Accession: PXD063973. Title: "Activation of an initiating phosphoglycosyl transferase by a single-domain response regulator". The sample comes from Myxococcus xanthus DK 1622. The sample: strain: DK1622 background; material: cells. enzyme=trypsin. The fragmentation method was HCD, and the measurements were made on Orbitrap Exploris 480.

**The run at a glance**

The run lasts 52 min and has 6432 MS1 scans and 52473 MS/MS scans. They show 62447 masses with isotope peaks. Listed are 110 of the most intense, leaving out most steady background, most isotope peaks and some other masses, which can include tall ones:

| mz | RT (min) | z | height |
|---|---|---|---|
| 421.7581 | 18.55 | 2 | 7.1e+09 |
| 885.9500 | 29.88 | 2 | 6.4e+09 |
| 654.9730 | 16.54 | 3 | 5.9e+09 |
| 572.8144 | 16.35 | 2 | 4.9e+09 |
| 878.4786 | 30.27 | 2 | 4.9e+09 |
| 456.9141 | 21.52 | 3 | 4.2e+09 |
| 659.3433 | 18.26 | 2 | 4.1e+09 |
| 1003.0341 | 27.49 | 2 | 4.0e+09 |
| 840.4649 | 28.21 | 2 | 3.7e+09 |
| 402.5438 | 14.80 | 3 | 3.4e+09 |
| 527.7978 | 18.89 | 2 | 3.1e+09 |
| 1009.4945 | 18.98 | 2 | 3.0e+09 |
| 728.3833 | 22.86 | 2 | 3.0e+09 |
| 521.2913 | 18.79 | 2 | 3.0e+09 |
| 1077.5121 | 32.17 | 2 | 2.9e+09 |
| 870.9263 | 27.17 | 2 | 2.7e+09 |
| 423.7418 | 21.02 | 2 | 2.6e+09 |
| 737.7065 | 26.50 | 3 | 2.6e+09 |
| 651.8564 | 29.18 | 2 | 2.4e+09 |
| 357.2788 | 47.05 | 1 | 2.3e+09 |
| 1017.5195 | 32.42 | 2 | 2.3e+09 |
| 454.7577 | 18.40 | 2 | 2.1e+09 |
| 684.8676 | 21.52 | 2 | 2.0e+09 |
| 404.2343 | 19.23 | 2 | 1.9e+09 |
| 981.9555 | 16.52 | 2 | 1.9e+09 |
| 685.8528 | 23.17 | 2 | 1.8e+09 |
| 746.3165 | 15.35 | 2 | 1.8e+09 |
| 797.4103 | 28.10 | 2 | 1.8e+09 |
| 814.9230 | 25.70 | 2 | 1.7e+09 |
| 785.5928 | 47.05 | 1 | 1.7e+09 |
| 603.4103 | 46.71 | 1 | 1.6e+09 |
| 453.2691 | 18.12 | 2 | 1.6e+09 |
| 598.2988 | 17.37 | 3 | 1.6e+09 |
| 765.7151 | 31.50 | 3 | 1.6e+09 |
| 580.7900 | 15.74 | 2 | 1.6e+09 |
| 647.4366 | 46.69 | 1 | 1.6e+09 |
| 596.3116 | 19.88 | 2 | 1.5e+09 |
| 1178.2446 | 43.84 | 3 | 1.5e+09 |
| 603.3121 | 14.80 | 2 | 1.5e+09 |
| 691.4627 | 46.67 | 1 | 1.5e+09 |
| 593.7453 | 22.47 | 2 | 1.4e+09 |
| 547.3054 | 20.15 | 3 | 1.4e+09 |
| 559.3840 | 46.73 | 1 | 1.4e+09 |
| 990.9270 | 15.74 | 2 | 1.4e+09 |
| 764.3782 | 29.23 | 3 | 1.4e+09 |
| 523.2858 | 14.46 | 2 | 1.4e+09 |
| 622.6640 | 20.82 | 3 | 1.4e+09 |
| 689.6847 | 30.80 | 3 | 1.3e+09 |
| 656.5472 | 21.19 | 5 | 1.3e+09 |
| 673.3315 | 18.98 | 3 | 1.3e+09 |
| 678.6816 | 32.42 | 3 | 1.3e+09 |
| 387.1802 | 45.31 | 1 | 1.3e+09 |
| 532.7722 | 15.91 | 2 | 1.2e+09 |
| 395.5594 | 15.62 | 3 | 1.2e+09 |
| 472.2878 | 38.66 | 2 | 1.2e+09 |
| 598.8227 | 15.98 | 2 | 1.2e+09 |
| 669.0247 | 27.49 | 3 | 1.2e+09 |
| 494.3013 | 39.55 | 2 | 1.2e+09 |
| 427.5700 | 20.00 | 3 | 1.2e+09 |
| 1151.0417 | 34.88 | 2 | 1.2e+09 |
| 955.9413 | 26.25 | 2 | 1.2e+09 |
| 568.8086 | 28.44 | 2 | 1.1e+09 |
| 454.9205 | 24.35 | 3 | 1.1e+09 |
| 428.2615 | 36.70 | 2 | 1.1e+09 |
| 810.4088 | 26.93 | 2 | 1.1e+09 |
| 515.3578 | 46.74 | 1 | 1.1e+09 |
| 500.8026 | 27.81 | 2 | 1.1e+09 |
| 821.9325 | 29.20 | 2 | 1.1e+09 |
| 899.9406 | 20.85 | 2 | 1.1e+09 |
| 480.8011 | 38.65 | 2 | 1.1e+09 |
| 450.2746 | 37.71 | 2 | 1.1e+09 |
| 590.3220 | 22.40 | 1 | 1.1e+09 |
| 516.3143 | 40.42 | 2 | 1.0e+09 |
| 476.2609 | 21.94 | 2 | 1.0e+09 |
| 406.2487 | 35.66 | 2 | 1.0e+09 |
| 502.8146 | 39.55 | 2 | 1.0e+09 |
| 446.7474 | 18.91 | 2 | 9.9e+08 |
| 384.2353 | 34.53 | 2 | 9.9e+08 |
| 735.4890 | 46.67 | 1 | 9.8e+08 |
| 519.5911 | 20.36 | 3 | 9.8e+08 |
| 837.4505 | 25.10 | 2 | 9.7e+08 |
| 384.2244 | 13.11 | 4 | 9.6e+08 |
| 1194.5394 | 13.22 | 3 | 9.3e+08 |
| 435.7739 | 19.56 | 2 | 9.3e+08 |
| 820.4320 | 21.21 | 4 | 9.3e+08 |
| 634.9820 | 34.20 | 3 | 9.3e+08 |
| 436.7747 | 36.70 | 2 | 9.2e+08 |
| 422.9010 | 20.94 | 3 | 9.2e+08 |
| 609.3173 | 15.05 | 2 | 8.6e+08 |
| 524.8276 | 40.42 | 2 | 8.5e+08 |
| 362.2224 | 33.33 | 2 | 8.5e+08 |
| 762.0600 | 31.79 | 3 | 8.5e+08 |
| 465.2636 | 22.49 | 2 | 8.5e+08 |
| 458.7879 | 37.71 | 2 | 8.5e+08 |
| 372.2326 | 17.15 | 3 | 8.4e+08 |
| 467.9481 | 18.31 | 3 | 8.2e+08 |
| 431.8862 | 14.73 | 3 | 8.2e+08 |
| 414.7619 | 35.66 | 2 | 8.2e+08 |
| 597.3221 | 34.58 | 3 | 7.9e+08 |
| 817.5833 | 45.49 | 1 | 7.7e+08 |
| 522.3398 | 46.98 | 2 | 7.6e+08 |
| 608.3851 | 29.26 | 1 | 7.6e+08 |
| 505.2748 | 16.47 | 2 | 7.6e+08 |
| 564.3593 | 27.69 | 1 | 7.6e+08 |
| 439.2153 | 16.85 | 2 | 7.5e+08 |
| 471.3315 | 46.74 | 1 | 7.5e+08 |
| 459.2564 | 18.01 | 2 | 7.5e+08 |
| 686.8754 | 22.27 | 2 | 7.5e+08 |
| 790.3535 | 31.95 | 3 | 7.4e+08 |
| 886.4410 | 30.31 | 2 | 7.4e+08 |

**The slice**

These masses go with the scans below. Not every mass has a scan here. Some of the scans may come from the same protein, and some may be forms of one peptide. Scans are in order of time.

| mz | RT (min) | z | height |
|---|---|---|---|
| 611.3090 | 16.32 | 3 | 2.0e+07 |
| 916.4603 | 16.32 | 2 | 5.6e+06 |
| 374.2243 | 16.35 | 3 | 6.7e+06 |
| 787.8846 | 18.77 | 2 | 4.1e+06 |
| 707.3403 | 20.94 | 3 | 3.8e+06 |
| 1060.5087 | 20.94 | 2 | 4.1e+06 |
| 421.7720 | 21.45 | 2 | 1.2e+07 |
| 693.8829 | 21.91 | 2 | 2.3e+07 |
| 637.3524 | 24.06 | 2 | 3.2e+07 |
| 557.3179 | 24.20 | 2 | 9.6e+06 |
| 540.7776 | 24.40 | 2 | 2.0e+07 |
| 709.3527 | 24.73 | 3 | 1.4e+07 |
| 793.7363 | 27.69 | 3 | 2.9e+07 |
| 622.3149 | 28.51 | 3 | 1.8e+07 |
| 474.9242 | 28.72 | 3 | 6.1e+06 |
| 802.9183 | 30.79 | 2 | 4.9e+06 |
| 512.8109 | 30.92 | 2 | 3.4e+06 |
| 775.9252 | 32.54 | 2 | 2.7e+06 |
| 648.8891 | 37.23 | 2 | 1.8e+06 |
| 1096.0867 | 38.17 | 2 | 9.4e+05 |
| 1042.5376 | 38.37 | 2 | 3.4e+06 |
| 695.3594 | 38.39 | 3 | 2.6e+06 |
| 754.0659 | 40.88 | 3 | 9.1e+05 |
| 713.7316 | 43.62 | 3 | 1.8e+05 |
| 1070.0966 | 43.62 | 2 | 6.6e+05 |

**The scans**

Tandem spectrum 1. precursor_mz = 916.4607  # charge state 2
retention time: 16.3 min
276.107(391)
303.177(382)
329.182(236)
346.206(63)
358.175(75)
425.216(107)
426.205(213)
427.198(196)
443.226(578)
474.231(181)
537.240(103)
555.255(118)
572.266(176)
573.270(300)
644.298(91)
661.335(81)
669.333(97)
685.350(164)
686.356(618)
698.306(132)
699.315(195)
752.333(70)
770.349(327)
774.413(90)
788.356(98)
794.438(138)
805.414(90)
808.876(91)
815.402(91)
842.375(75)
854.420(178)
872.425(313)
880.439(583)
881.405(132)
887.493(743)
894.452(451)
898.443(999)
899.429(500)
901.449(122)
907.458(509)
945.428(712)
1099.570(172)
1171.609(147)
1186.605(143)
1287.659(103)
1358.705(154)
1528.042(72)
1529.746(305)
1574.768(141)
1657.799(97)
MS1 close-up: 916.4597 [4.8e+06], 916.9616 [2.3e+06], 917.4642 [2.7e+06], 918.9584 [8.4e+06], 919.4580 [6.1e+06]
Peak labels:
y(7): 887.493
b(9): 945.428
precursor-H2O++: 907.458
y(2): 303.177
b(14): 1529.746
b(4): 474.231
y(9): 1099.570
y(12): 1358.705
b(11): 1171.609
y(10): 1186.605
y(14): 1574.768
y(11): 1287.659
b(15): 1657.799
y(5)-NH3: 644.298
y(6): 774.413
y(5): 661.335
Peptide matches: {"TRSEATSPDLLTQEQR": 0.99}

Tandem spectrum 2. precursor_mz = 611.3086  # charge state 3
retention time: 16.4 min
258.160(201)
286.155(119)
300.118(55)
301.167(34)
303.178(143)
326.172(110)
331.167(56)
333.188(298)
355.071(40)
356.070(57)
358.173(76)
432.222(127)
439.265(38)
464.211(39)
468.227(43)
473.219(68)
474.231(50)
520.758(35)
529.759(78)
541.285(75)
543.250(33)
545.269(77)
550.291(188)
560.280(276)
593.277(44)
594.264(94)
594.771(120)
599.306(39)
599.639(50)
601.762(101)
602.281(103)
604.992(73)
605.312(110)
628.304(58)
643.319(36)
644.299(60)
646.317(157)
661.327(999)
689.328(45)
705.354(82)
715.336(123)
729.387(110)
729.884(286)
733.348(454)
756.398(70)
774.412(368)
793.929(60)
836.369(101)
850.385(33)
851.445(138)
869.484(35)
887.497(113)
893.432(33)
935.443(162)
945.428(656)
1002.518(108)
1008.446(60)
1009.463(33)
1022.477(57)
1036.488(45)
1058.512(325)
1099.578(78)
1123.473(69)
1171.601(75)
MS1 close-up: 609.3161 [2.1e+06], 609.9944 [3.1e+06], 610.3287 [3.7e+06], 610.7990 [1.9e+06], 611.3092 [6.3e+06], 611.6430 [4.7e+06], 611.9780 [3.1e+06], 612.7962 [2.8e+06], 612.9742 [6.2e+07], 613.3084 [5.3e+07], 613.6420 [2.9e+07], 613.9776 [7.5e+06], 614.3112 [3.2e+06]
Same neutral mass as scan 1, in a different charge state and at about the same time. Recurring here: scan 1's b(4), b(9), b(11), y(2), y(5), y(6), y(7) and y(9).
Peak labels:
y(5): 661.327
b(9): 945.428
b(7): 733.348
y(6): 774.412
b(10): 1058.512
y(4): 560.280
y(9)++: 550.291
b(6): 646.317
y(2): 303.178
y(3): 432.222
b(7)-H2O: 715.336
y(2)-NH3: 286.155
y(7): 887.497
internal PDL: 326.172
precursor-H2O+++: 605.312
y(8): 1002.518
a(7): 705.354
y(9): 1099.578
b(10)++: 529.759
b(5): 545.269
b(7)-H2O++: 358.173
y(9)-H2O++: 541.285
b(11): 1171.601
y(6)-H2O: 756.398
b(9)++: 473.219
y(5)-NH3: 644.299
b(6)-H2O: 628.304
y(5)++: 331.167
internal SPD: 300.118
b(4): 474.231
b(9)-H2O++: 464.211
y(5)-H2O: 643.319
y(7)-H2O: 869.484
b(10)-H2O++: 520.758
y(4)-NH3: 543.250
Peptide matches: {"TRSEATSPDLLTQEQR": 0.99}

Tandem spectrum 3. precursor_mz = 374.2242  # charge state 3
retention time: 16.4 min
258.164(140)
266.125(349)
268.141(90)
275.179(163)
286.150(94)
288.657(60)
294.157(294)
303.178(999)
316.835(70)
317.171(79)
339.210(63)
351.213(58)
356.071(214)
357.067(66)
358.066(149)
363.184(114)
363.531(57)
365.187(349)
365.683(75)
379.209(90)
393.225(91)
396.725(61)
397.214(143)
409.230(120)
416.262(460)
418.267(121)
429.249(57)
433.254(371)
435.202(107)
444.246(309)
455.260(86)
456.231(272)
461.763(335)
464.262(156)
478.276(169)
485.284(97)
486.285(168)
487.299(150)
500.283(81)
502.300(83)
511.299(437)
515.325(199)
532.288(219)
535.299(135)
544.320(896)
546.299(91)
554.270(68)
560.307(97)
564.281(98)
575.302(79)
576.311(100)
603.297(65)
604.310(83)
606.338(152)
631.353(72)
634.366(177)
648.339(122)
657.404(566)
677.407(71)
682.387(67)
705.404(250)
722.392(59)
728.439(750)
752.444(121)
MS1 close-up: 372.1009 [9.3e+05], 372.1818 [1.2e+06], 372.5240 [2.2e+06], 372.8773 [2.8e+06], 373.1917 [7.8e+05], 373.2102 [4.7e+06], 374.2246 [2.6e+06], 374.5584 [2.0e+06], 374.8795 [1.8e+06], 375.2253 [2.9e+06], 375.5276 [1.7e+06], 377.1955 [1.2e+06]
Peak labels:
y(3): 303.178
y(6): 544.320
y(8): 728.439
y(7): 657.404
y(4): 416.262
y(11)++: 511.299
y(9)++: 433.254
internal GHA: 266.125
y(10)++: 461.763
internal VGH: 294.157
b(8): 705.404
b(7): 634.366
b(5): 464.262
y(5): 487.299
y(3)-NH3: 286.150
b(4): 393.225
internal GHAL: 379.209
a(8): 677.407
b(10)-H2O++: 429.249
Peptide matches: {"VVGHALGALGAR": 0.99}

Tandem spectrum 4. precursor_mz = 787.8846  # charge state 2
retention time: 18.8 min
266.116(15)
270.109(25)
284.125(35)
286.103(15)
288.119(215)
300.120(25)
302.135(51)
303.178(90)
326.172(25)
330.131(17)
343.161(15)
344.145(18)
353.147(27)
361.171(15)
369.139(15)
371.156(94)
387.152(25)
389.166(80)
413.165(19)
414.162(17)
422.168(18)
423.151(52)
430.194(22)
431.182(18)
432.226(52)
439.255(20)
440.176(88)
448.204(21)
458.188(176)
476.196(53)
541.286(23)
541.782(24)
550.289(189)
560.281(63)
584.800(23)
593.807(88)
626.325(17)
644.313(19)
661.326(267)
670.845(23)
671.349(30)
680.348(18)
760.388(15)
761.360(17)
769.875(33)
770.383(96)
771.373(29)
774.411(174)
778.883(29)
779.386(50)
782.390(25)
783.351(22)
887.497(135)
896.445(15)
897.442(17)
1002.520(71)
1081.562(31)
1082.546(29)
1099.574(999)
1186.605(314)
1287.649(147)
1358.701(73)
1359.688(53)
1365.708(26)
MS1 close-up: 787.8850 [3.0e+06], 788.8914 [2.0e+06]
Relative to scan 2, the neutral mass is about 257.15 Da lighter. Shared peaks include that scan's y(3), y(4), y(5), y(6), y(7), y(8), y(9) and y(9)++. Moved by the same mass: that scan's b(5) to 288.119 (b(3) here), b(6) to 389.166 (b(4) here), b(7) to 476.196 (b(5) here).
Peak labels:
y(9): 1099.574
y(10): 1186.605
y(5): 661.326
b(3): 288.119
y(9)++: 550.289
b(5)-H2O: 458.188
y(6): 774.411
y(11): 1287.649
y(7): 887.497
b(4)-H2O: 371.156
y(2): 303.178
y(10)++: 593.807
b(4): 389.166
y(12): 1358.701
y(8): 1002.520
y(4): 560.281
b(5): 476.196
y(3): 432.226
internal EAT: 302.135
precursor-H2O++ M+1: 779.386
internal EAT-H2O: 284.125
y(9)-H2O: 1081.562
y(12)-H2O++ M+1: 671.349
y(9)-NH3: 1082.546
precursor-H2O++: 778.883
internal SPD: 300.120
internal PDL: 326.172
b(3)-H2O: 270.109
y(9)-NH3++: 541.782
y(10)-H2O++: 584.800
y(9)-H2O++: 541.286
y(12)-H2O++: 670.845
b(8)-H2O: 783.351
a(5): 448.204
internal PDLL: 439.255
b(9)-H2O M+1: 897.442
b(9)-H2O: 896.445
a(4): 361.171
Peptide matches: {"SEATSPDLLTQEQR": 0.99}

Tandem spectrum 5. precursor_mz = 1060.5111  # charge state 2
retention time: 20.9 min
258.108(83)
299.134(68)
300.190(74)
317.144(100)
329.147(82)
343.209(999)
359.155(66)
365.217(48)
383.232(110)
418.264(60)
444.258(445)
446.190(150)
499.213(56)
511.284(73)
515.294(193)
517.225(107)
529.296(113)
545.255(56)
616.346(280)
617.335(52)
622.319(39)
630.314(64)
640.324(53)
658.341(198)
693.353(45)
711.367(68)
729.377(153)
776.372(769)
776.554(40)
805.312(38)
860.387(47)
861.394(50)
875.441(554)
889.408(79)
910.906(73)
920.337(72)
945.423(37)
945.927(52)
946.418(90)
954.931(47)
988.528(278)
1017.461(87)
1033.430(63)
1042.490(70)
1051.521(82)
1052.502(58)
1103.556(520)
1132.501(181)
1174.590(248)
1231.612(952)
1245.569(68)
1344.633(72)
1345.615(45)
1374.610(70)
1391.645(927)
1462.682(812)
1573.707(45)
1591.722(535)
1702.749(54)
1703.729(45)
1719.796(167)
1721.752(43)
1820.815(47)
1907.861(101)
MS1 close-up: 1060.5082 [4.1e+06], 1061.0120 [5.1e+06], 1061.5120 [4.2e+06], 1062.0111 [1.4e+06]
Peak labels:
y(3): 343.209
y(12): 1231.612
y(13): 1391.645
y(14): 1462.682
y(7): 776.372
y(8): 875.441
y(15): 1591.722
y(10): 1103.556
y(4): 444.258
y(6): 616.346
y(9): 988.528
y(11): 1174.590
b(6): 658.341
y(5): 515.294
b(11): 1132.501
y(16): 1719.796
b(7): 729.377
internal STQE: 446.190
b(5): 529.296
b(4)-H2O: 383.232
y(18): 1907.861
internal STQ: 317.144
b(9): 946.418
b(10): 1017.461
internal QE: 258.108
internal QEA: 329.147
precursor-H2O++: 1051.521
b(8): 889.408
b(3): 300.190
y(17)++: 910.906
b(5)-H2O: 511.284
b(13): 1344.633
y(13)-NH3: 1374.610
b(12): 1245.569
internal STQ-H2O: 299.134
b(7)-H2O: 711.367
internal TQE: 359.155
y(16)-NH3: 1702.749
b(6)-H2O: 640.324
y(18)-NH3++: 945.927
y(17): 1820.815
y(16)++: 860.387
y(15)-H2O: 1573.707
y(18)-H2O++: 945.423
Peptide matches: {"IVSTQEAC(cam)GADIVC(cam)TATPAR": 0.99}

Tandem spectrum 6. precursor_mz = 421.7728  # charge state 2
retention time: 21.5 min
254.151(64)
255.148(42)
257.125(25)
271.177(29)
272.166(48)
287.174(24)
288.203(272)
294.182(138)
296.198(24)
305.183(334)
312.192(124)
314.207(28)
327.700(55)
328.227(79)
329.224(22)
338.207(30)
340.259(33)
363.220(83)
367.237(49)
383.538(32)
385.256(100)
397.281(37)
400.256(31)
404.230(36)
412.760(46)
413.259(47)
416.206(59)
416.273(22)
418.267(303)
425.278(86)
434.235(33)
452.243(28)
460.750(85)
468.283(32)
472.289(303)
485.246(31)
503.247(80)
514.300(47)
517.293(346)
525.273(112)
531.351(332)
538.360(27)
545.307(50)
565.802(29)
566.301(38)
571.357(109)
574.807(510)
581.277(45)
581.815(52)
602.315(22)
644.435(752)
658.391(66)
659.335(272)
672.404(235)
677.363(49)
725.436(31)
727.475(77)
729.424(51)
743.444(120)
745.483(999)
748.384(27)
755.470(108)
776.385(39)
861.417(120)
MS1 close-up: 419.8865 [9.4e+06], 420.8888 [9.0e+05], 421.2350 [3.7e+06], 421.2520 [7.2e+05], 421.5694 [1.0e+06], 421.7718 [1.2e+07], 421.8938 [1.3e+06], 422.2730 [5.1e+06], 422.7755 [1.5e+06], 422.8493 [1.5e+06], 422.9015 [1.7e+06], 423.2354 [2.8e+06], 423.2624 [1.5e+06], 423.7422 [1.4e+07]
Peak labels:
y(7): 745.483
y(6): 644.435
y(3): 305.183
y(5): 531.351
y(4): 418.267
b(3)-H2O: 294.182
b(3): 312.192
b(4): 425.278
y(7)-H2O: 727.475
precursor-NH3++: 413.259
a(4): 397.281
internal LIL: 340.259
y(4)-H2O: 400.256
y(6)-NH3++: 314.207
b(5): 538.360
y(3)-H2O: 287.174
Peptide matches: {"PTLILSAK": 0.99}

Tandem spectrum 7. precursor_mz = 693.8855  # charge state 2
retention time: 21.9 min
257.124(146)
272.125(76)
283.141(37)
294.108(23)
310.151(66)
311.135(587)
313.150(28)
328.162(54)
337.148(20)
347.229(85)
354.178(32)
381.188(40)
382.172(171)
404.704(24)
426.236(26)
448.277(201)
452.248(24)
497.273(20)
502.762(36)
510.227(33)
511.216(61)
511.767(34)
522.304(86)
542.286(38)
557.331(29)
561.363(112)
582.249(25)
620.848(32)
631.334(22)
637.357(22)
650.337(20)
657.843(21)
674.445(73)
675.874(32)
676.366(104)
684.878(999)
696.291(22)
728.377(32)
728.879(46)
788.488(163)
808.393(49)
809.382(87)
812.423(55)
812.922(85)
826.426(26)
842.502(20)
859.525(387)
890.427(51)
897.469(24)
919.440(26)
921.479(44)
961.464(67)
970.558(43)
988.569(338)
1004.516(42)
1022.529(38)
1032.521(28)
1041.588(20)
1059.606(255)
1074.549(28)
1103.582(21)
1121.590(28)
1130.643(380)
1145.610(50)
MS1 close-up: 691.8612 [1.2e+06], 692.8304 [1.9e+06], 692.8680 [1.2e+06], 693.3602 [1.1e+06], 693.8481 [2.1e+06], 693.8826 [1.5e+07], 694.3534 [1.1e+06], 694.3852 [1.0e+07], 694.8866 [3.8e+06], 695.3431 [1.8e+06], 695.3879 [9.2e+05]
Peak labels:
precursor-H2O++: 684.878
b(3)-NH3: 311.135
y(8): 859.525
y(11): 1130.643
y(9): 988.569
y(10): 1059.606
y(4): 448.277
b(4)-NH3: 382.172
y(7): 788.488
b(2): 257.124
y(5): 561.363
b(8)-NH3: 809.382
y(3): 347.229
internal AAE: 272.125
y(6): 674.445
b(3)-H2O: 310.151
b(5)-NH3: 511.216
b(3): 328.162
b(8)-H2O: 808.393
b(9)-H2O: 921.479
y(9)-H2O: 970.558
b(4)-H2O: 381.188
b(10)-H2O: 1022.529
b(5)-H2O: 510.227
y(12)-H2O++: 620.848
b(11)-H2O: 1121.590
b(6)-NH3: 582.249
b(7)-NH3: 696.291
y(10)-H2O: 1041.588
y(8)-NH3: 842.502
Peptide matches: {"QQAAEANLLTVTK": 0.99}

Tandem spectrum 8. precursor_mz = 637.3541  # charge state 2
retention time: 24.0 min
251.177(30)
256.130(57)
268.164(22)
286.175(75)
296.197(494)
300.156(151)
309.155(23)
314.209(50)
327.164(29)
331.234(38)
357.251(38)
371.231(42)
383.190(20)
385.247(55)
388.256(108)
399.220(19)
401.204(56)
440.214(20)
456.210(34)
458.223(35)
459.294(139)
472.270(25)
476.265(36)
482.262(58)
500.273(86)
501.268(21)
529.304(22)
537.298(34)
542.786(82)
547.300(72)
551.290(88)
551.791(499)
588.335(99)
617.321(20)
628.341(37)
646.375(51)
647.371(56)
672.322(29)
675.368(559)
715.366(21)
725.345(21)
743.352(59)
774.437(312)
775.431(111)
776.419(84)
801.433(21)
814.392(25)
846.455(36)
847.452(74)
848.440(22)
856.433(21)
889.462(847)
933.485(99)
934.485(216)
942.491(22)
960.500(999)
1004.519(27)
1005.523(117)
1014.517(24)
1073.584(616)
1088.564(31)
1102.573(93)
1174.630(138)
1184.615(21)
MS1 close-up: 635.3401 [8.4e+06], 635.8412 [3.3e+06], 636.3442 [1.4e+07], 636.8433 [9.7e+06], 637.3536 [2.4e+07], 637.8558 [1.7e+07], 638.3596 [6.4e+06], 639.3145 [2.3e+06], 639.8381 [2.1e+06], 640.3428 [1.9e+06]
Peak labels:
y(10): 960.500
y(9): 889.462
y(11): 1073.584
y(7): 675.368
b(3)-H2O: 296.197
y(8): 774.437
internal LAD: 300.156
y(5): 459.294
y(12): 1174.630
y(4): 388.256
y(6): 588.335
b(5): 500.273
internal TLA: 286.175
b(5)-H2O: 482.262
internal TLAD: 401.204
b(4): 385.247
b(3): 314.209
y(4)-NH3: 371.231
a(4): 357.251
y(3): 331.234
y(11)++: 537.298
y(10)-H2O: 942.491
internal TLA-H2O: 268.164
Peptide matches: {"VTLADVSEAGLAK": 0.99}

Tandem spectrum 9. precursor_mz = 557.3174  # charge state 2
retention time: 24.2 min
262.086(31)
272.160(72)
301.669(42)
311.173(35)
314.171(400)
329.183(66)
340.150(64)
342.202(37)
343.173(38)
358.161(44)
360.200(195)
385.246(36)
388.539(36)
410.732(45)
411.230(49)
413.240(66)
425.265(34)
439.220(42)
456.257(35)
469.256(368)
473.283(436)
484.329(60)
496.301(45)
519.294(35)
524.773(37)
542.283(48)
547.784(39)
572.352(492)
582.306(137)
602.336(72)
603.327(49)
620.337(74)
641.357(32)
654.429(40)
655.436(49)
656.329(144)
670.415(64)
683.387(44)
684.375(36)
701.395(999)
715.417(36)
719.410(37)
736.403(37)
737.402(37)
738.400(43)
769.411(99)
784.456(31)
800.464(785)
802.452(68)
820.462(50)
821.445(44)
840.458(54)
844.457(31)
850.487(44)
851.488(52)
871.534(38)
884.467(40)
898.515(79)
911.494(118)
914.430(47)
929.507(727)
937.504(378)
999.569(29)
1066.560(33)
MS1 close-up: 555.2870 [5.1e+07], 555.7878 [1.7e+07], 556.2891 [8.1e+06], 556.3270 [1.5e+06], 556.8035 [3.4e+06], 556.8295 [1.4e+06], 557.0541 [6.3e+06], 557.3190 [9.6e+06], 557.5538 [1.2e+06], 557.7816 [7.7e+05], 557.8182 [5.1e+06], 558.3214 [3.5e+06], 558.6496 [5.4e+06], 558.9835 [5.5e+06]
Peak labels:
y(6): 701.395
y(7): 800.464
y(8): 929.507
y(5): 572.352
y(4): 473.283
b(3): 314.171
y(3): 360.200
y(8)-H2O: 911.494
b(4): 413.240
internal EVE-H2O: 340.150
b(5): 542.283
y(6)-H2O: 683.387
internal EVE: 358.161
y(3)-NH3: 343.173
internal LEV: 342.202
a(4): 385.246
y(6)-NH3: 684.375
y(4)-NH3: 456.257
b(6): 641.357
Peptide matches: {"ALEVEVLNAR": 0.99}
Likely interfering peptide: KYVQTVTLGAPEPAIC(cam)ALHR, 4+, precursor 556.80. Ions: y(3) 425.265, y(4) 496.301, b(4) 519.294, b(5) 620.337, y(5) 656.329, b(6) 719.410, y(6) 769.411, b(7) 820.462, y(7) 840.458, y(8) 937.504

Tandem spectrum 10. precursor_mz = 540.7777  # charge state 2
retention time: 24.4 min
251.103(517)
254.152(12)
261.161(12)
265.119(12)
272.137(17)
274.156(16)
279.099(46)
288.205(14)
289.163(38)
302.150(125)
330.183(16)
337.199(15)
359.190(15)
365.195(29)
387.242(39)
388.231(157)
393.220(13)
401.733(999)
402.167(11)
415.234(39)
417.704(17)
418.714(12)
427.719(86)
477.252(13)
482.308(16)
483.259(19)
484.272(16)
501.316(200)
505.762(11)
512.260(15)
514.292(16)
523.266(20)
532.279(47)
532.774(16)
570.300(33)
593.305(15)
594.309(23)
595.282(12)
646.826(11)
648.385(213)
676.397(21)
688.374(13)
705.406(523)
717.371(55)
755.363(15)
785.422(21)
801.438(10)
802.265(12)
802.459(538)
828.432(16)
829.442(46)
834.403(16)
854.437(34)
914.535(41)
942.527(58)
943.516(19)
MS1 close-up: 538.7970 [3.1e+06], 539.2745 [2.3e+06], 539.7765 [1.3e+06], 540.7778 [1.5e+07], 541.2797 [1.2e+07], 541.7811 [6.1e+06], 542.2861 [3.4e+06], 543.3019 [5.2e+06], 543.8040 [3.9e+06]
Peak labels:
y(7)++: 401.733
y(7): 802.459
y(6): 705.406
a(2): 251.103
y(5): 648.385
y(4): 501.316
y(3): 388.231
internal PGF: 302.150
b(2): 279.099
internal PGFI: 415.234
y(2): 289.163
y(2)-NH3: 272.137
y(7)-NH3++: 393.220
y(6)-NH3: 688.374
internal FI: 261.161
Peptide matches: {"DYPGFIVNR": 0.99}

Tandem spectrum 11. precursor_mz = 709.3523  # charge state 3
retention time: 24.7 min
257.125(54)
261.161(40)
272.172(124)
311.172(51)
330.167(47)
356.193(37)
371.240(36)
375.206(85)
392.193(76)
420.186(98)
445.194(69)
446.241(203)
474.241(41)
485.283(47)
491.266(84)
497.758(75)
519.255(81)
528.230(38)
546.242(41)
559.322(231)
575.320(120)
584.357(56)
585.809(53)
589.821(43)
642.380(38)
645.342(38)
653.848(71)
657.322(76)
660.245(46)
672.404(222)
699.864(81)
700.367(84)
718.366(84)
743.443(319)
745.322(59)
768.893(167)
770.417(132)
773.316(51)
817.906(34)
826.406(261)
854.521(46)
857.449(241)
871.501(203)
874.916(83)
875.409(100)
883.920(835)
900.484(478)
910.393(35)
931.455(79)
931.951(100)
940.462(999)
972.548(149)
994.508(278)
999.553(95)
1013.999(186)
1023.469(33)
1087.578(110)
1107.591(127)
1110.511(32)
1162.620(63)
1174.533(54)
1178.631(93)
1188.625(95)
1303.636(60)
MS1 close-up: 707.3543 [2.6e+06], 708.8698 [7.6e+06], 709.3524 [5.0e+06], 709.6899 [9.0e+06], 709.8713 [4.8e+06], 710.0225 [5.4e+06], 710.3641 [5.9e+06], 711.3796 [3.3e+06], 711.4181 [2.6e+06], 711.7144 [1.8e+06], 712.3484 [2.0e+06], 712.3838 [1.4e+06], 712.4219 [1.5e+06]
Peak labels:
y(17)++: 940.462
y(16)++: 883.920
y(9): 994.508
y(15)++: 826.406
y(8): 857.449
y(18)++: 1013.999
y(14)++: 768.893
y(7): 770.417
y(10): 1107.591
y(2): 272.172
y(16)-NH3++: 875.409
y(17)-NH3++: 931.951
y(11): 1178.631
y(13)++: 718.366
y(16)-H2O++: 874.916
y(17)-H2O++: 931.455
y(9)++: 497.758
y(12)++: 653.848
internal IDDT: 445.194
y(5): 584.357
internal NVP: 311.172
y(4): 485.283
y(11)++: 589.821
internal FI: 261.161
y(3): 371.240
Peptide matches: {"VFIDDTEQALHSGEVNVPR": 0.99}
Likely interfering peptide: AGGAYVPLDPAYPK, 2+, precursor 709.87. Ions: b(4) 257.125, b(5) 420.186, b(6) 519.255, y(5) 575.320, y(8) 900.484, y(9) 999.553, y(10) 1162.620

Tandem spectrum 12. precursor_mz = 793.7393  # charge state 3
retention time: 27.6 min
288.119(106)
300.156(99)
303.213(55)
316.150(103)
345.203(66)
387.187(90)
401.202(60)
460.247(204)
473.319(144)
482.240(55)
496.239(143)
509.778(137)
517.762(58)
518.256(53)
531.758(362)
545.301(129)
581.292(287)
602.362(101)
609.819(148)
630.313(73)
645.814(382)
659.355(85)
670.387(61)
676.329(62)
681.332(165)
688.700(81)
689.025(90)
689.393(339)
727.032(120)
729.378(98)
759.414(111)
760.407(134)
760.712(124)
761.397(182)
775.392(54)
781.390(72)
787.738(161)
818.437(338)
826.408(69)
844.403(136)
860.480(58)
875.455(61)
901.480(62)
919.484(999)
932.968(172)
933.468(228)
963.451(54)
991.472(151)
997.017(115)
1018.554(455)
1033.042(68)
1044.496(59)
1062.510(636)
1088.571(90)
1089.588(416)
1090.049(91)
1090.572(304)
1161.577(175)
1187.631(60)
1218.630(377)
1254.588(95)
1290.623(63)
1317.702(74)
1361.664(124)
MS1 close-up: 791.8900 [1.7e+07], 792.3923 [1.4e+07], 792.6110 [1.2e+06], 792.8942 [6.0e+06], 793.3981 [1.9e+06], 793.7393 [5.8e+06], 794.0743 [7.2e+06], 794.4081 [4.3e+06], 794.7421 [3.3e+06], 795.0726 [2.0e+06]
Peak labels:
y(8): 919.484
b(10): 1062.510
y(9): 1018.554
y(10): 1089.588
b(12)++: 645.814
y(11): 1218.630
b(10)++: 531.758
y(6): 689.393
y(7): 818.437
b(11)++: 581.292
y(17)++ M+1: 933.468
y(8)++: 460.247
b(11): 1161.577
y(17)++: 932.968
b(13)++: 681.332
precursor-H2O+++: 787.738
b(9): 991.472
y(11)++: 609.819
y(4): 473.319
b(9)++: 496.239
y(9)++: 509.778
b(8): 844.403
y(10)++: 545.301
y(21)+++: 760.712
b(13): 1361.664
y(20)+++: 727.032
y(18)++: 997.017
internal TDA: 288.119
b(3): 316.150
y(5): 602.362
internal AVE: 300.156
b(7): 729.378
y(20)++: 1090.049
b(4): 387.187
y(12)++: 659.355
y(12): 1317.702
b(6): 630.313
b(15)++: 781.390
y(6)++: 345.203
b(12): 1290.623
y(8)-H2O: 901.480
y(16)++: 875.455
internal EAVT: 401.202
b(10)-H2O: 1044.496
y(2): 303.213
Peptide matches: {"VTDAKDVDFAVEAVTESEGLKR": 0.99}

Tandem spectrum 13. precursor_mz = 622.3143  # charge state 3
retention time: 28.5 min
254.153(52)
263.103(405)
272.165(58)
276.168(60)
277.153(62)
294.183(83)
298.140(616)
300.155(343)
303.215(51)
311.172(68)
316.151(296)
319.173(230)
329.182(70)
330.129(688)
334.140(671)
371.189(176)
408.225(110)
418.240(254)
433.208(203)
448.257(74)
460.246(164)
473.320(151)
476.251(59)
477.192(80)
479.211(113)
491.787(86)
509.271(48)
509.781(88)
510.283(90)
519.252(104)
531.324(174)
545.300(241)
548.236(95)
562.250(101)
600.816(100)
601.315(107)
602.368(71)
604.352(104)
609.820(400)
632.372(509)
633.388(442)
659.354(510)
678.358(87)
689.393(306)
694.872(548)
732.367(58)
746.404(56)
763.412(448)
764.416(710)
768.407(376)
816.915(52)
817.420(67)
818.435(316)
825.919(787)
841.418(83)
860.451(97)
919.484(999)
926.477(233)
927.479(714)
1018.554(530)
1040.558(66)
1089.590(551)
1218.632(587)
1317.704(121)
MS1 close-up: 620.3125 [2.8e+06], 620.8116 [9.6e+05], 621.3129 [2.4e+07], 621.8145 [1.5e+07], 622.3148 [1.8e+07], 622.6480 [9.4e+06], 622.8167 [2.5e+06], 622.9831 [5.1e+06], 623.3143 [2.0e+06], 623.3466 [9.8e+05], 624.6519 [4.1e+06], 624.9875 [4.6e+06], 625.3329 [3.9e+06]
Compared with scan 12, this peptide measures about 514.28 Da lighter. The peaks in common include that scan's y(9), y(9)++, y(10), y(10)++, y(11), y(11)++, y(12) and y(12)++. Moved by the same mass: that scan's b(8) to 330.129 (b(3) here), b(10) to 548.236 (b(5) here).
Peak labels:
y(8): 919.484
y(15)++: 825.919
b(3): 330.129
internal DFA: 334.140
y(11): 1218.632
y(10): 1089.590
y(13)++: 694.872
y(9): 1018.554
y(12)++: 659.354
internal DF: 263.103
y(11)++: 609.820
y(14)++: 768.407
internal AVE: 300.155
y(7): 818.435
y(6): 689.393
y(10)++: 545.300
internal VDFA: 433.208
y(8)++: 460.246
y(4): 473.320
y(12): 1317.704
y(11)-H2O++ M+1: 601.315
y(11)-H2O++: 600.816
b(5): 548.236
y(9)++ M+1: 510.283
y(9)++: 509.781
y(5): 602.368
y(15)-H2O++ M+1: 817.420
y(15)-H2O++: 816.915
y(2): 303.215
Peptide matches: {"DVDFAVEAVTESEGLKR": 0.99}
Likely interfering peptide: DSLYMTIVGSR, 2+, precursor 621.31. Ions: b(3) 316.151, y(3) 319.173, y(4) 418.240, b(4) 479.211, y(5) 531.324, y(6) 632.372, y(7) 763.412, y(8) 926.477

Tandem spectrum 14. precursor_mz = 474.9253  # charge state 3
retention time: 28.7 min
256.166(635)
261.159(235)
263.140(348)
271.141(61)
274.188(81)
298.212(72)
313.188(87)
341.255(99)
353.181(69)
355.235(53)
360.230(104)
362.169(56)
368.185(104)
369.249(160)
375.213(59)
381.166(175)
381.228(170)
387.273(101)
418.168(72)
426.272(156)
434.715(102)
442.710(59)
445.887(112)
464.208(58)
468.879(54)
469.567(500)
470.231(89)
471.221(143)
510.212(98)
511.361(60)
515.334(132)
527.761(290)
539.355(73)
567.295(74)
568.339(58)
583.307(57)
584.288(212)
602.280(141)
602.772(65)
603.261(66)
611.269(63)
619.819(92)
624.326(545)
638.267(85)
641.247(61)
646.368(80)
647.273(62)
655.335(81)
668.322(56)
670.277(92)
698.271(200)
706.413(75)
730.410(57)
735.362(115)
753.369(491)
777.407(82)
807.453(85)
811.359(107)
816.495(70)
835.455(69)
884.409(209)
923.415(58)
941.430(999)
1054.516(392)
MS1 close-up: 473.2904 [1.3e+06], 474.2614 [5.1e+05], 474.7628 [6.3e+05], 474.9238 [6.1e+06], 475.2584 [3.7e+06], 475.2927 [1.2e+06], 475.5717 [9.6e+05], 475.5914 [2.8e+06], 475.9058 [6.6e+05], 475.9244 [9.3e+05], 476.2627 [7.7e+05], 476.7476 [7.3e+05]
Peak labels:
y(8): 941.430
b(3): 256.166
y(5): 624.326
y(6): 753.369
y(9): 1054.516
y(9)++: 527.761
y(7): 884.409
internal GWH: 381.166
y(3): 381.228
b(4): 369.249
y(8)++: 471.221
y(6)-H2O: 735.362
y(6)-H2O++: 368.185
a(4): 341.255
internal EGWH: 510.212
y(11)++: 619.819
y(12)++: 655.335
b(6): 539.355
internal ALL: 298.212
a(6): 511.361
y(7)++: 442.710
y(8)-H2O: 923.415
internal ALLG: 355.235
Peptide matches: {"LAALLGMEGWHPK": 0.99}
Likely interfering peptide: GPMLHGALMQLVR, 3+, precursor 474.93. Ions: y(2) 274.188, y(3) 387.273, y(4) 515.334, y(5) 646.368, b(8) 777.407

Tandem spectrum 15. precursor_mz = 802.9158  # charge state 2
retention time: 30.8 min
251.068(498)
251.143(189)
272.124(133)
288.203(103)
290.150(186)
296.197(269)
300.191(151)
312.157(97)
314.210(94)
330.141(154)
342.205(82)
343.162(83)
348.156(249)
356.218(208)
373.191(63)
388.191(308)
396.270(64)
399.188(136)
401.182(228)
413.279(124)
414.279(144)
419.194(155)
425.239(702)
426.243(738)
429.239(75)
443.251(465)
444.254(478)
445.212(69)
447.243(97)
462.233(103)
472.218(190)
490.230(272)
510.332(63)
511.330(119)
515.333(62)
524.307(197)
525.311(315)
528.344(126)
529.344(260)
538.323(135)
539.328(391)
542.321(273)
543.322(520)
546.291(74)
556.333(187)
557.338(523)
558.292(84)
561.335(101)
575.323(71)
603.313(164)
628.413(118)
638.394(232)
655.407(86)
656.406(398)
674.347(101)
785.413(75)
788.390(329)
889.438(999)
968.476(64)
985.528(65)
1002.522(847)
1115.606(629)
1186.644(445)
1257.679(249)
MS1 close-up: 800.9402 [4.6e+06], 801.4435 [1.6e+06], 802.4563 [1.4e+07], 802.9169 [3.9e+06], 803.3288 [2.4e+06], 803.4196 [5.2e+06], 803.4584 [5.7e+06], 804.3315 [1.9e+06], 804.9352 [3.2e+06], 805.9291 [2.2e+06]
Peak labels:
y(7): 889.438
y(8): 1002.522
y(9): 1115.606
y(10): 1186.644
y(6): 788.390
b(5): 490.230
y(11): 1257.679
b(3): 348.156
b(4)-H2O: 401.182
b(5)-H2O: 472.218
internal AFA: 290.150
b(6): 603.313
b(4): 419.194
a(5): 462.233
y(2): 288.203
y(5): 674.347
y(4): 546.291
a(6): 575.323
Peptide matches: {"EAFAALLTNQEELR": 0.99}

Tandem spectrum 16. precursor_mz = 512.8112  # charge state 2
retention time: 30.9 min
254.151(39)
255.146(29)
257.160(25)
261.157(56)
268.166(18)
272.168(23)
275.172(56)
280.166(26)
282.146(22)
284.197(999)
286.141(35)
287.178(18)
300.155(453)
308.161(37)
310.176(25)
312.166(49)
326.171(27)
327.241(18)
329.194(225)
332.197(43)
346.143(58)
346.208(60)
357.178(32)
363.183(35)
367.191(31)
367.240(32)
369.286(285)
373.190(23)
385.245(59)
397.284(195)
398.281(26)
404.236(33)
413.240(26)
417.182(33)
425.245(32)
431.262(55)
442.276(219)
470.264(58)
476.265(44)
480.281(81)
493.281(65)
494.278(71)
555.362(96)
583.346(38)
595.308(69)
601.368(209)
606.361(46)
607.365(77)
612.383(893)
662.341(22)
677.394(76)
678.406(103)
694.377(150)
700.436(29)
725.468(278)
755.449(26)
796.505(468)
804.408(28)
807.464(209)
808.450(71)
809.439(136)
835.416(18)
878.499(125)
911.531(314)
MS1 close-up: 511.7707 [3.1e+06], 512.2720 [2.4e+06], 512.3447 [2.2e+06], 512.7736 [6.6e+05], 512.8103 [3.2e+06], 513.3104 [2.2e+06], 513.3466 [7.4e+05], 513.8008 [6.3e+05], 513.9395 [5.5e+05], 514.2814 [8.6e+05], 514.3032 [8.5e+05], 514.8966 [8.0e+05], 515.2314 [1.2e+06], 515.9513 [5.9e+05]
Peak labels:
internal LGL: 284.197
y(6): 612.383
y(8): 796.505
b(3): 300.155
y(9): 911.531
y(7): 725.468
y(3): 329.194
y(4): 442.276
internal LGLL: 397.284
y(5): 555.362
a(4): 385.245
b(5): 470.264
y(3)-NH3: 312.166
b(6): 583.346
internal DALG: 357.178
y(2)-NH3: 255.146
b(4): 413.240
b(3)-H2O: 282.146
internal LGP: 268.166
Peptide matches: {"LDALGLLGPR": 0.99}
Likely interfering peptide: DVMAIFAGKA, 2+, precursor 511.77. Ions: y(3) 275.172, b(3) 346.143, y(4) 346.208, b(4) 417.182, y(5) 493.281, y(6) 606.361, y(7) 677.394

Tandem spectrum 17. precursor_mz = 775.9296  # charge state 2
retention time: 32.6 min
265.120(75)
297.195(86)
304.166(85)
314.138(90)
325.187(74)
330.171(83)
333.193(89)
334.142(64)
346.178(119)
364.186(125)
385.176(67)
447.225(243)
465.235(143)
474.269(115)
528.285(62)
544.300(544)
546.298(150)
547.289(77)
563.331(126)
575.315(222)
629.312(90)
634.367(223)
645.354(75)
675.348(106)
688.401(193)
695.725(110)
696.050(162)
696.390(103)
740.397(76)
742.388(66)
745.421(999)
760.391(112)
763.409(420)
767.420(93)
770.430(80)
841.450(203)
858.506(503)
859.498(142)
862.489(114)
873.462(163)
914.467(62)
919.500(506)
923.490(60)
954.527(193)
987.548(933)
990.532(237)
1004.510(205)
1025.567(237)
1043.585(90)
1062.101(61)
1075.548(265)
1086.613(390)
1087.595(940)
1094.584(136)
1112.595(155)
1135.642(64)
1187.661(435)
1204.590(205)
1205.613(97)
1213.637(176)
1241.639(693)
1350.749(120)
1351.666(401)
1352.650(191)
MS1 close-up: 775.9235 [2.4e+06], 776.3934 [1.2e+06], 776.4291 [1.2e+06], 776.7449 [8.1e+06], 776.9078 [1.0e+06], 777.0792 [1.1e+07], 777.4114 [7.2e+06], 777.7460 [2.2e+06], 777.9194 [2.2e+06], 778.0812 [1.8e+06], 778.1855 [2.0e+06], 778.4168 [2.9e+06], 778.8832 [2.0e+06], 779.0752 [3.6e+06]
Peak labels:
y(7): 745.421
y(9): 987.548
y(8): 858.506
y(11): 1187.661
y(10): 1086.613
b(4)-H2O: 447.225
y(5): 575.315
y(6): 688.401
b(5)-H2O: 546.298
b(4): 465.235
b(3): 364.186
b(3)-H2O: 346.178
y(4): 474.269
precursor-NH3++: 767.420
y(2): 304.166
Peptide matches: {"SLYTVELGLTAVER": 0.90}
Likely interfering peptide: VLDEREVLASEPAGVEAFLQR, 3+, precursor 776.75. Ions: y(4) 563.331, y(5) 634.367, y(6) 763.409, y(8) 919.500, b(8) 954.527, y(9) 990.532, b(9) 1025.567, y(10) 1087.595, b(10) 1112.595, b(11) 1241.639

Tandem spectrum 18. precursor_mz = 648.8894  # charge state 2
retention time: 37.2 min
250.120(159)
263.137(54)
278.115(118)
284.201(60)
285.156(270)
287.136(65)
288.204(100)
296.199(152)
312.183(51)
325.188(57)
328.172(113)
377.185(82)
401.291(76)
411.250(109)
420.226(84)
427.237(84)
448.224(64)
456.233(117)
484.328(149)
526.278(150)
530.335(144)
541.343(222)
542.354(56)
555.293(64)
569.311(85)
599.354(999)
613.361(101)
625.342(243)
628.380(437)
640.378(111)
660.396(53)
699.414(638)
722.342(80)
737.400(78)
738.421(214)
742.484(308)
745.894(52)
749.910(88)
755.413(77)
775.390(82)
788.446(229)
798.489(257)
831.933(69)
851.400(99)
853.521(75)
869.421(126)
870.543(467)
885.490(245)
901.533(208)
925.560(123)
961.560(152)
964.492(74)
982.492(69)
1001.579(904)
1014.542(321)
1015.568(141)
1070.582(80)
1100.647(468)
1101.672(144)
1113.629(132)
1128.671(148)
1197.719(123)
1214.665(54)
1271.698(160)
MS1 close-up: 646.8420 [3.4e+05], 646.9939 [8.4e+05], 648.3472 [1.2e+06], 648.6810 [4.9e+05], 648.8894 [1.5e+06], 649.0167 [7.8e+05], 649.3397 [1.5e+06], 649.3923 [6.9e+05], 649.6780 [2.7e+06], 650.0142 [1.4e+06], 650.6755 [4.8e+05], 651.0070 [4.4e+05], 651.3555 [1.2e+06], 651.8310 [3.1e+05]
Peak labels:
y(10)++: 599.354
y(8): 1001.579
y(9): 1100.647
y(7): 870.543
y(6): 742.484
b(3): 296.199
y(4): 530.335
y(10): 1197.719
internal PVM: 328.172
precursor-NH3++: 640.378
y(2): 288.204
internal PVMQL: 569.311
b(4): 427.237
y(3): 401.291
y(7)-NH3: 853.521
b(5): 555.293
Peptide matches: {"VPVMQLVEIIR": 0.90, "VPVMQLVELIR": 0.05}

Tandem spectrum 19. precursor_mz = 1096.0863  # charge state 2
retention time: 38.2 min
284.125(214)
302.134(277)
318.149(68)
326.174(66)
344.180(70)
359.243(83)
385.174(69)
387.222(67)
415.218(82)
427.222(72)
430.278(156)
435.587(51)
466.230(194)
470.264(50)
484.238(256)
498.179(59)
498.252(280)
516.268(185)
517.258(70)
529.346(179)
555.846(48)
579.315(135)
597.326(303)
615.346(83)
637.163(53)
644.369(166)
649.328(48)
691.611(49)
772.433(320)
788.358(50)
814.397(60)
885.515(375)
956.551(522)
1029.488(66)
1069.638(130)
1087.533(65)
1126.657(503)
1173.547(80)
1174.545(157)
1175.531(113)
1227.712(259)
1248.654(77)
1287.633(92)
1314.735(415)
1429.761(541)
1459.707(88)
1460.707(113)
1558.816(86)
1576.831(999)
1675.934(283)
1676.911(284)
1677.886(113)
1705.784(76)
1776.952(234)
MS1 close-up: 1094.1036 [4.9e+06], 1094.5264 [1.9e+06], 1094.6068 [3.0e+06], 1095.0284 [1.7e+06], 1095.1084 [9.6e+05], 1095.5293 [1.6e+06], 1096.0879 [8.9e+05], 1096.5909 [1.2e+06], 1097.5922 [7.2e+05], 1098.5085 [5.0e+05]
Peak labels:
y(15): 1576.831
y(14): 1429.761
y(9): 956.551
y(11): 1126.657
y(13): 1314.735
y(8): 885.515
y(7): 772.433
b(6)-H2O: 597.326
b(5)-H2O: 498.252
b(3): 302.134
y(12): 1227.712
y(17): 1776.952
b(3)-H2O: 284.125
b(5): 516.268
y(5): 529.346
y(6): 644.369
y(4): 430.278
y(10): 1069.638
y(15)-H2O: 1558.816
y(3): 359.243
b(4): 415.218
internal TEI: 344.180
a(4): 387.222
Peptide matches: {"ATEITVFDSTGLALQDVALAR": 0.99}

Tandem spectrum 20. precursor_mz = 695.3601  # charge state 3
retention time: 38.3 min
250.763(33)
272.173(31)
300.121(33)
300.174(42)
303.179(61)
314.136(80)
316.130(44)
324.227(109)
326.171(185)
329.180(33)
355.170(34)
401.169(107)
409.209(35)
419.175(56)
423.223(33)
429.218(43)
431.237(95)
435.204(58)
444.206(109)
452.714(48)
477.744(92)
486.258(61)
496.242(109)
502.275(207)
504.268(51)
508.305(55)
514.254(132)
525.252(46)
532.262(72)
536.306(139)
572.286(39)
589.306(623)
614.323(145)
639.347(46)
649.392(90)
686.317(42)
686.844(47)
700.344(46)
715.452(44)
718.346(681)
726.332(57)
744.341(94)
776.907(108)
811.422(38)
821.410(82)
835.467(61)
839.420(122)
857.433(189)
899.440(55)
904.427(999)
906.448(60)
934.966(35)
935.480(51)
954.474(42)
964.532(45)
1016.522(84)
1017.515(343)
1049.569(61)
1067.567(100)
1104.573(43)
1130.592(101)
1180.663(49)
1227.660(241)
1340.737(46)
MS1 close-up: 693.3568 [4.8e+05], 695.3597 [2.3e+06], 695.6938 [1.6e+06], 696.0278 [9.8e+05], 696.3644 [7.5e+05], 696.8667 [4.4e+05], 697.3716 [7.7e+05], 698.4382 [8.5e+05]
Peak labels:
y(7): 904.427
y(6): 718.346
y(5): 589.306
y(8): 1017.515
y(10): 1227.660
y(4): 502.275
b(8): 857.433
internal LPD: 326.171
y(10)++: 614.323
internal PDLPL: 536.306
b(5)-H2O: 514.254
b(8)-H2O: 839.420
y(7)-NH3++: 444.206
internal LPL: 324.227
y(13)++: 776.907
b(4)-H2O: 401.169
y(9): 1130.592
b(10): 1067.567
y(3): 431.237
b(7): 744.341
internal PDLPLL: 649.392
b(3)-H2O: 314.136
b(5): 532.262
b(10)-H2O: 1049.569
y(2): 303.179
b(7)-H2O: 726.332
b(4): 419.175
a(5): 504.268
b(11): 1180.663
y(7)++: 452.714
y(6)-H2O: 700.344
y(11): 1340.737
internal PLLWE: 639.347
internal WE: 316.130
b(9): 954.474
internal LW: 300.174
y(5)-NH3: 572.286
internal PDLP: 423.223
Peptide matches: {"TTESLPDLPLLWESAQQR": 0.99}

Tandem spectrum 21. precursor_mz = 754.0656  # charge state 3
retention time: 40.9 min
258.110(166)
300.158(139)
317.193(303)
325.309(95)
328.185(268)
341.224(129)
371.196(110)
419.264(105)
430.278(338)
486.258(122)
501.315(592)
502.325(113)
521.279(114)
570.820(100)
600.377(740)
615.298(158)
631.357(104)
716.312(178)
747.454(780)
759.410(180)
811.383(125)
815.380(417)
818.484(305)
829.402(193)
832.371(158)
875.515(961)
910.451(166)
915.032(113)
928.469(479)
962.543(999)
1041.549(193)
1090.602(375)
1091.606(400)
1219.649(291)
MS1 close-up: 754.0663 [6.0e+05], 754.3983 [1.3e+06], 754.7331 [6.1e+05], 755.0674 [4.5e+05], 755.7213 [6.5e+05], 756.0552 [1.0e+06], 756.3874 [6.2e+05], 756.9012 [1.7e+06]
Peak labels:
y(10): 962.543
y(9): 875.515
y(7): 747.454
y(6): 600.377
y(5): 501.315
b(9): 928.469
b(8): 815.380
y(11) M+1: 1091.606
y(11): 1090.602
y(4): 430.278
y(8): 818.484
y(3): 317.193
y(12): 1219.649
b(3): 328.185
b(10): 1041.549
b(9)-H2O: 910.451
internal EQ: 258.110
b(6): 615.298
b(5): 486.258
internal LEQ: 371.196
Peptide matches: {"VLDSAEAELLEQSGAFVALAAR": 0.99}

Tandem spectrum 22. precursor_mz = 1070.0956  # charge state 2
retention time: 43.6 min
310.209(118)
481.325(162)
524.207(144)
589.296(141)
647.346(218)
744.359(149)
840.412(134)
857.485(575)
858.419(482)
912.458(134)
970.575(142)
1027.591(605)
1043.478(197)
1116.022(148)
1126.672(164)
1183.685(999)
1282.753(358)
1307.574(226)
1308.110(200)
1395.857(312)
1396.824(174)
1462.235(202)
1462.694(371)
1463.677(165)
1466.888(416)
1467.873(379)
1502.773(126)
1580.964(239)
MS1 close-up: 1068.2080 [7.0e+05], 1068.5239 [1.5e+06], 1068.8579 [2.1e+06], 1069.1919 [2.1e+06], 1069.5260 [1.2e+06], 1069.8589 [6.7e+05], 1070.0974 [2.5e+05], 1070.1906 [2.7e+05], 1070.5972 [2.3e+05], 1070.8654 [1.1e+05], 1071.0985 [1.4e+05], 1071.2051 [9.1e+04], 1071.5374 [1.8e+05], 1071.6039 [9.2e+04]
Peak labels:
y(11): 1183.685
y(9): 1027.591
y(7): 857.485
y(14): 1466.888
y(12): 1282.753
y(13): 1395.857
y(5): 647.346
y(10): 1126.672
b(7): 744.359
y(8): 970.575
b(8)-NH3: 840.412
Peptide matches: {"NEQSTIALVGVGLPLPLFDR": 0.90}

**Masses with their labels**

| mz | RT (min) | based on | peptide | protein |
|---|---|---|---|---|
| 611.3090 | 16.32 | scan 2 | TRSEATSPDLLTQEQR | Outer membrane efflux protein (Q1CVN2) |
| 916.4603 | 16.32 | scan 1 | TRSEATSPDLLTQEQR | Outer membrane efflux protein (Q1CVN2) |
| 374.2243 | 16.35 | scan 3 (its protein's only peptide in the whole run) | VVGHALGALGAR | 6-O-methylguanine DNA methyltransferase, DNA-binding domain protein (Q1D6X3) (rests on one peptide) |
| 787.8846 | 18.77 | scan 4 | SEATSPDLLTQEQR | Outer membrane efflux protein (Q1CVN2) |
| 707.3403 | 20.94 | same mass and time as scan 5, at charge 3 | IVSTQEAC(cam)GADIVC(cam)TATPAR | Putative alanine dehydrogenase (Q1CVK6) |
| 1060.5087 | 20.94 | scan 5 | IVSTQEAC(cam)GADIVC(cam)TATPAR | Putative alanine dehydrogenase (Q1CVK6) |
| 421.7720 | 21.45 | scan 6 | PTLILSAK | Putative alanine dehydrogenase (Q1CVK6) |
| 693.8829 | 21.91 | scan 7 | QQAAEANLLTVTK | mmgB |
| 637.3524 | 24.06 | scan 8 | VTLADVSEAGLAK | mmgB |
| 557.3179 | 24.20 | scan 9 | ALEVEVLNAR | Outer membrane efflux protein (Q1CVN2) |
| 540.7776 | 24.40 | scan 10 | DYPGFIVNR | mmgB |
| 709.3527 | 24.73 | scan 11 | VFIDDTEQALHSGEVNVPR | Putative alanine dehydrogenase (Q1CVK6) |
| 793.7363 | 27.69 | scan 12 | VTDAKDVDFAVEAVTESEGLKR | mmgB |
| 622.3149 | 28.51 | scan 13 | DVDFAVEAVTESEGLKR | mmgB |
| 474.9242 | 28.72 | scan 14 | LAALLGMEGWHPK | Outer membrane efflux protein (Q1CVN2) |
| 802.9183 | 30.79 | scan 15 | EAFAALLTNQEELR | Outer membrane efflux protein (Q1CVN2) |
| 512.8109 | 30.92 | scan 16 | LDALGLLGPR | Amidohydrolase domain protein (Q1D251) |
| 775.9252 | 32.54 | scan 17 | SLYTVELGLTAVER | Putative alanine dehydrogenase (Q1CVK6) |
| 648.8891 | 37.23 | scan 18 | VPVMQLVEIIR | mmgB |
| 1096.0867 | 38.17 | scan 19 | ATEITVFDSTGLALQDVALAR | Putative alanine dehydrogenase (Q1CVK6) |
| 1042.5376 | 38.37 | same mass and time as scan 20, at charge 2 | TTESLPDLPLLWESAQQR | Outer membrane efflux protein (Q1CVN2) |
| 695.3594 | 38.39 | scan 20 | TTESLPDLPLLWESAQQR | Outer membrane efflux protein (Q1CVN2) |
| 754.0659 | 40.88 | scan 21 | VLDSAEAELLEQSGAFVALAAR | Amidohydrolase domain protein (Q1D251) |
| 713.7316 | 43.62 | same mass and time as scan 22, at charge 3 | NEQSTIALVGVGLPLPLFDR | Outer membrane efflux protein (Q1CVN2) |
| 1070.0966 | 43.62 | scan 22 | NEQSTIALVGVGLPLPLFDR | Outer membrane efflux protein (Q1CVN2) |

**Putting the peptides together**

- Scans 1, 2, 4, 9, 14, 15, 20 and 22: 7 peptides of Outer membrane efflux protein (MXAN_7436, Q1CVN2). These scans cover residues 36-51, 166-179, 218-227, 237-249, 256-273 and 313-332 of its 446 residues.
- Scans 5, 6, 11, 17 and 19: 5 peptides of Putative alanine dehydrogenase (MXAN_7463, Q1CVK6). These scans cover residues 2-9, 13-26, 178-197, 235-253 and 281-301 of its 322 residues.
- Scans 7, 8, 10, 12, 13 and 18: 6 peptides of 3-hydroxybutyryl-CoA dehydrogenase (mmgB, Q1D5U1). These scans cover residues 29-41, 64-98, 145-155 and 183-191 of its 282 residues.
- Scans 16 and 21: 2 peptides of Amidohydrolase domain protein (MXAN_5118, Q1D251). These scans cover residues 242-251 and 259-280 of its 441 residues.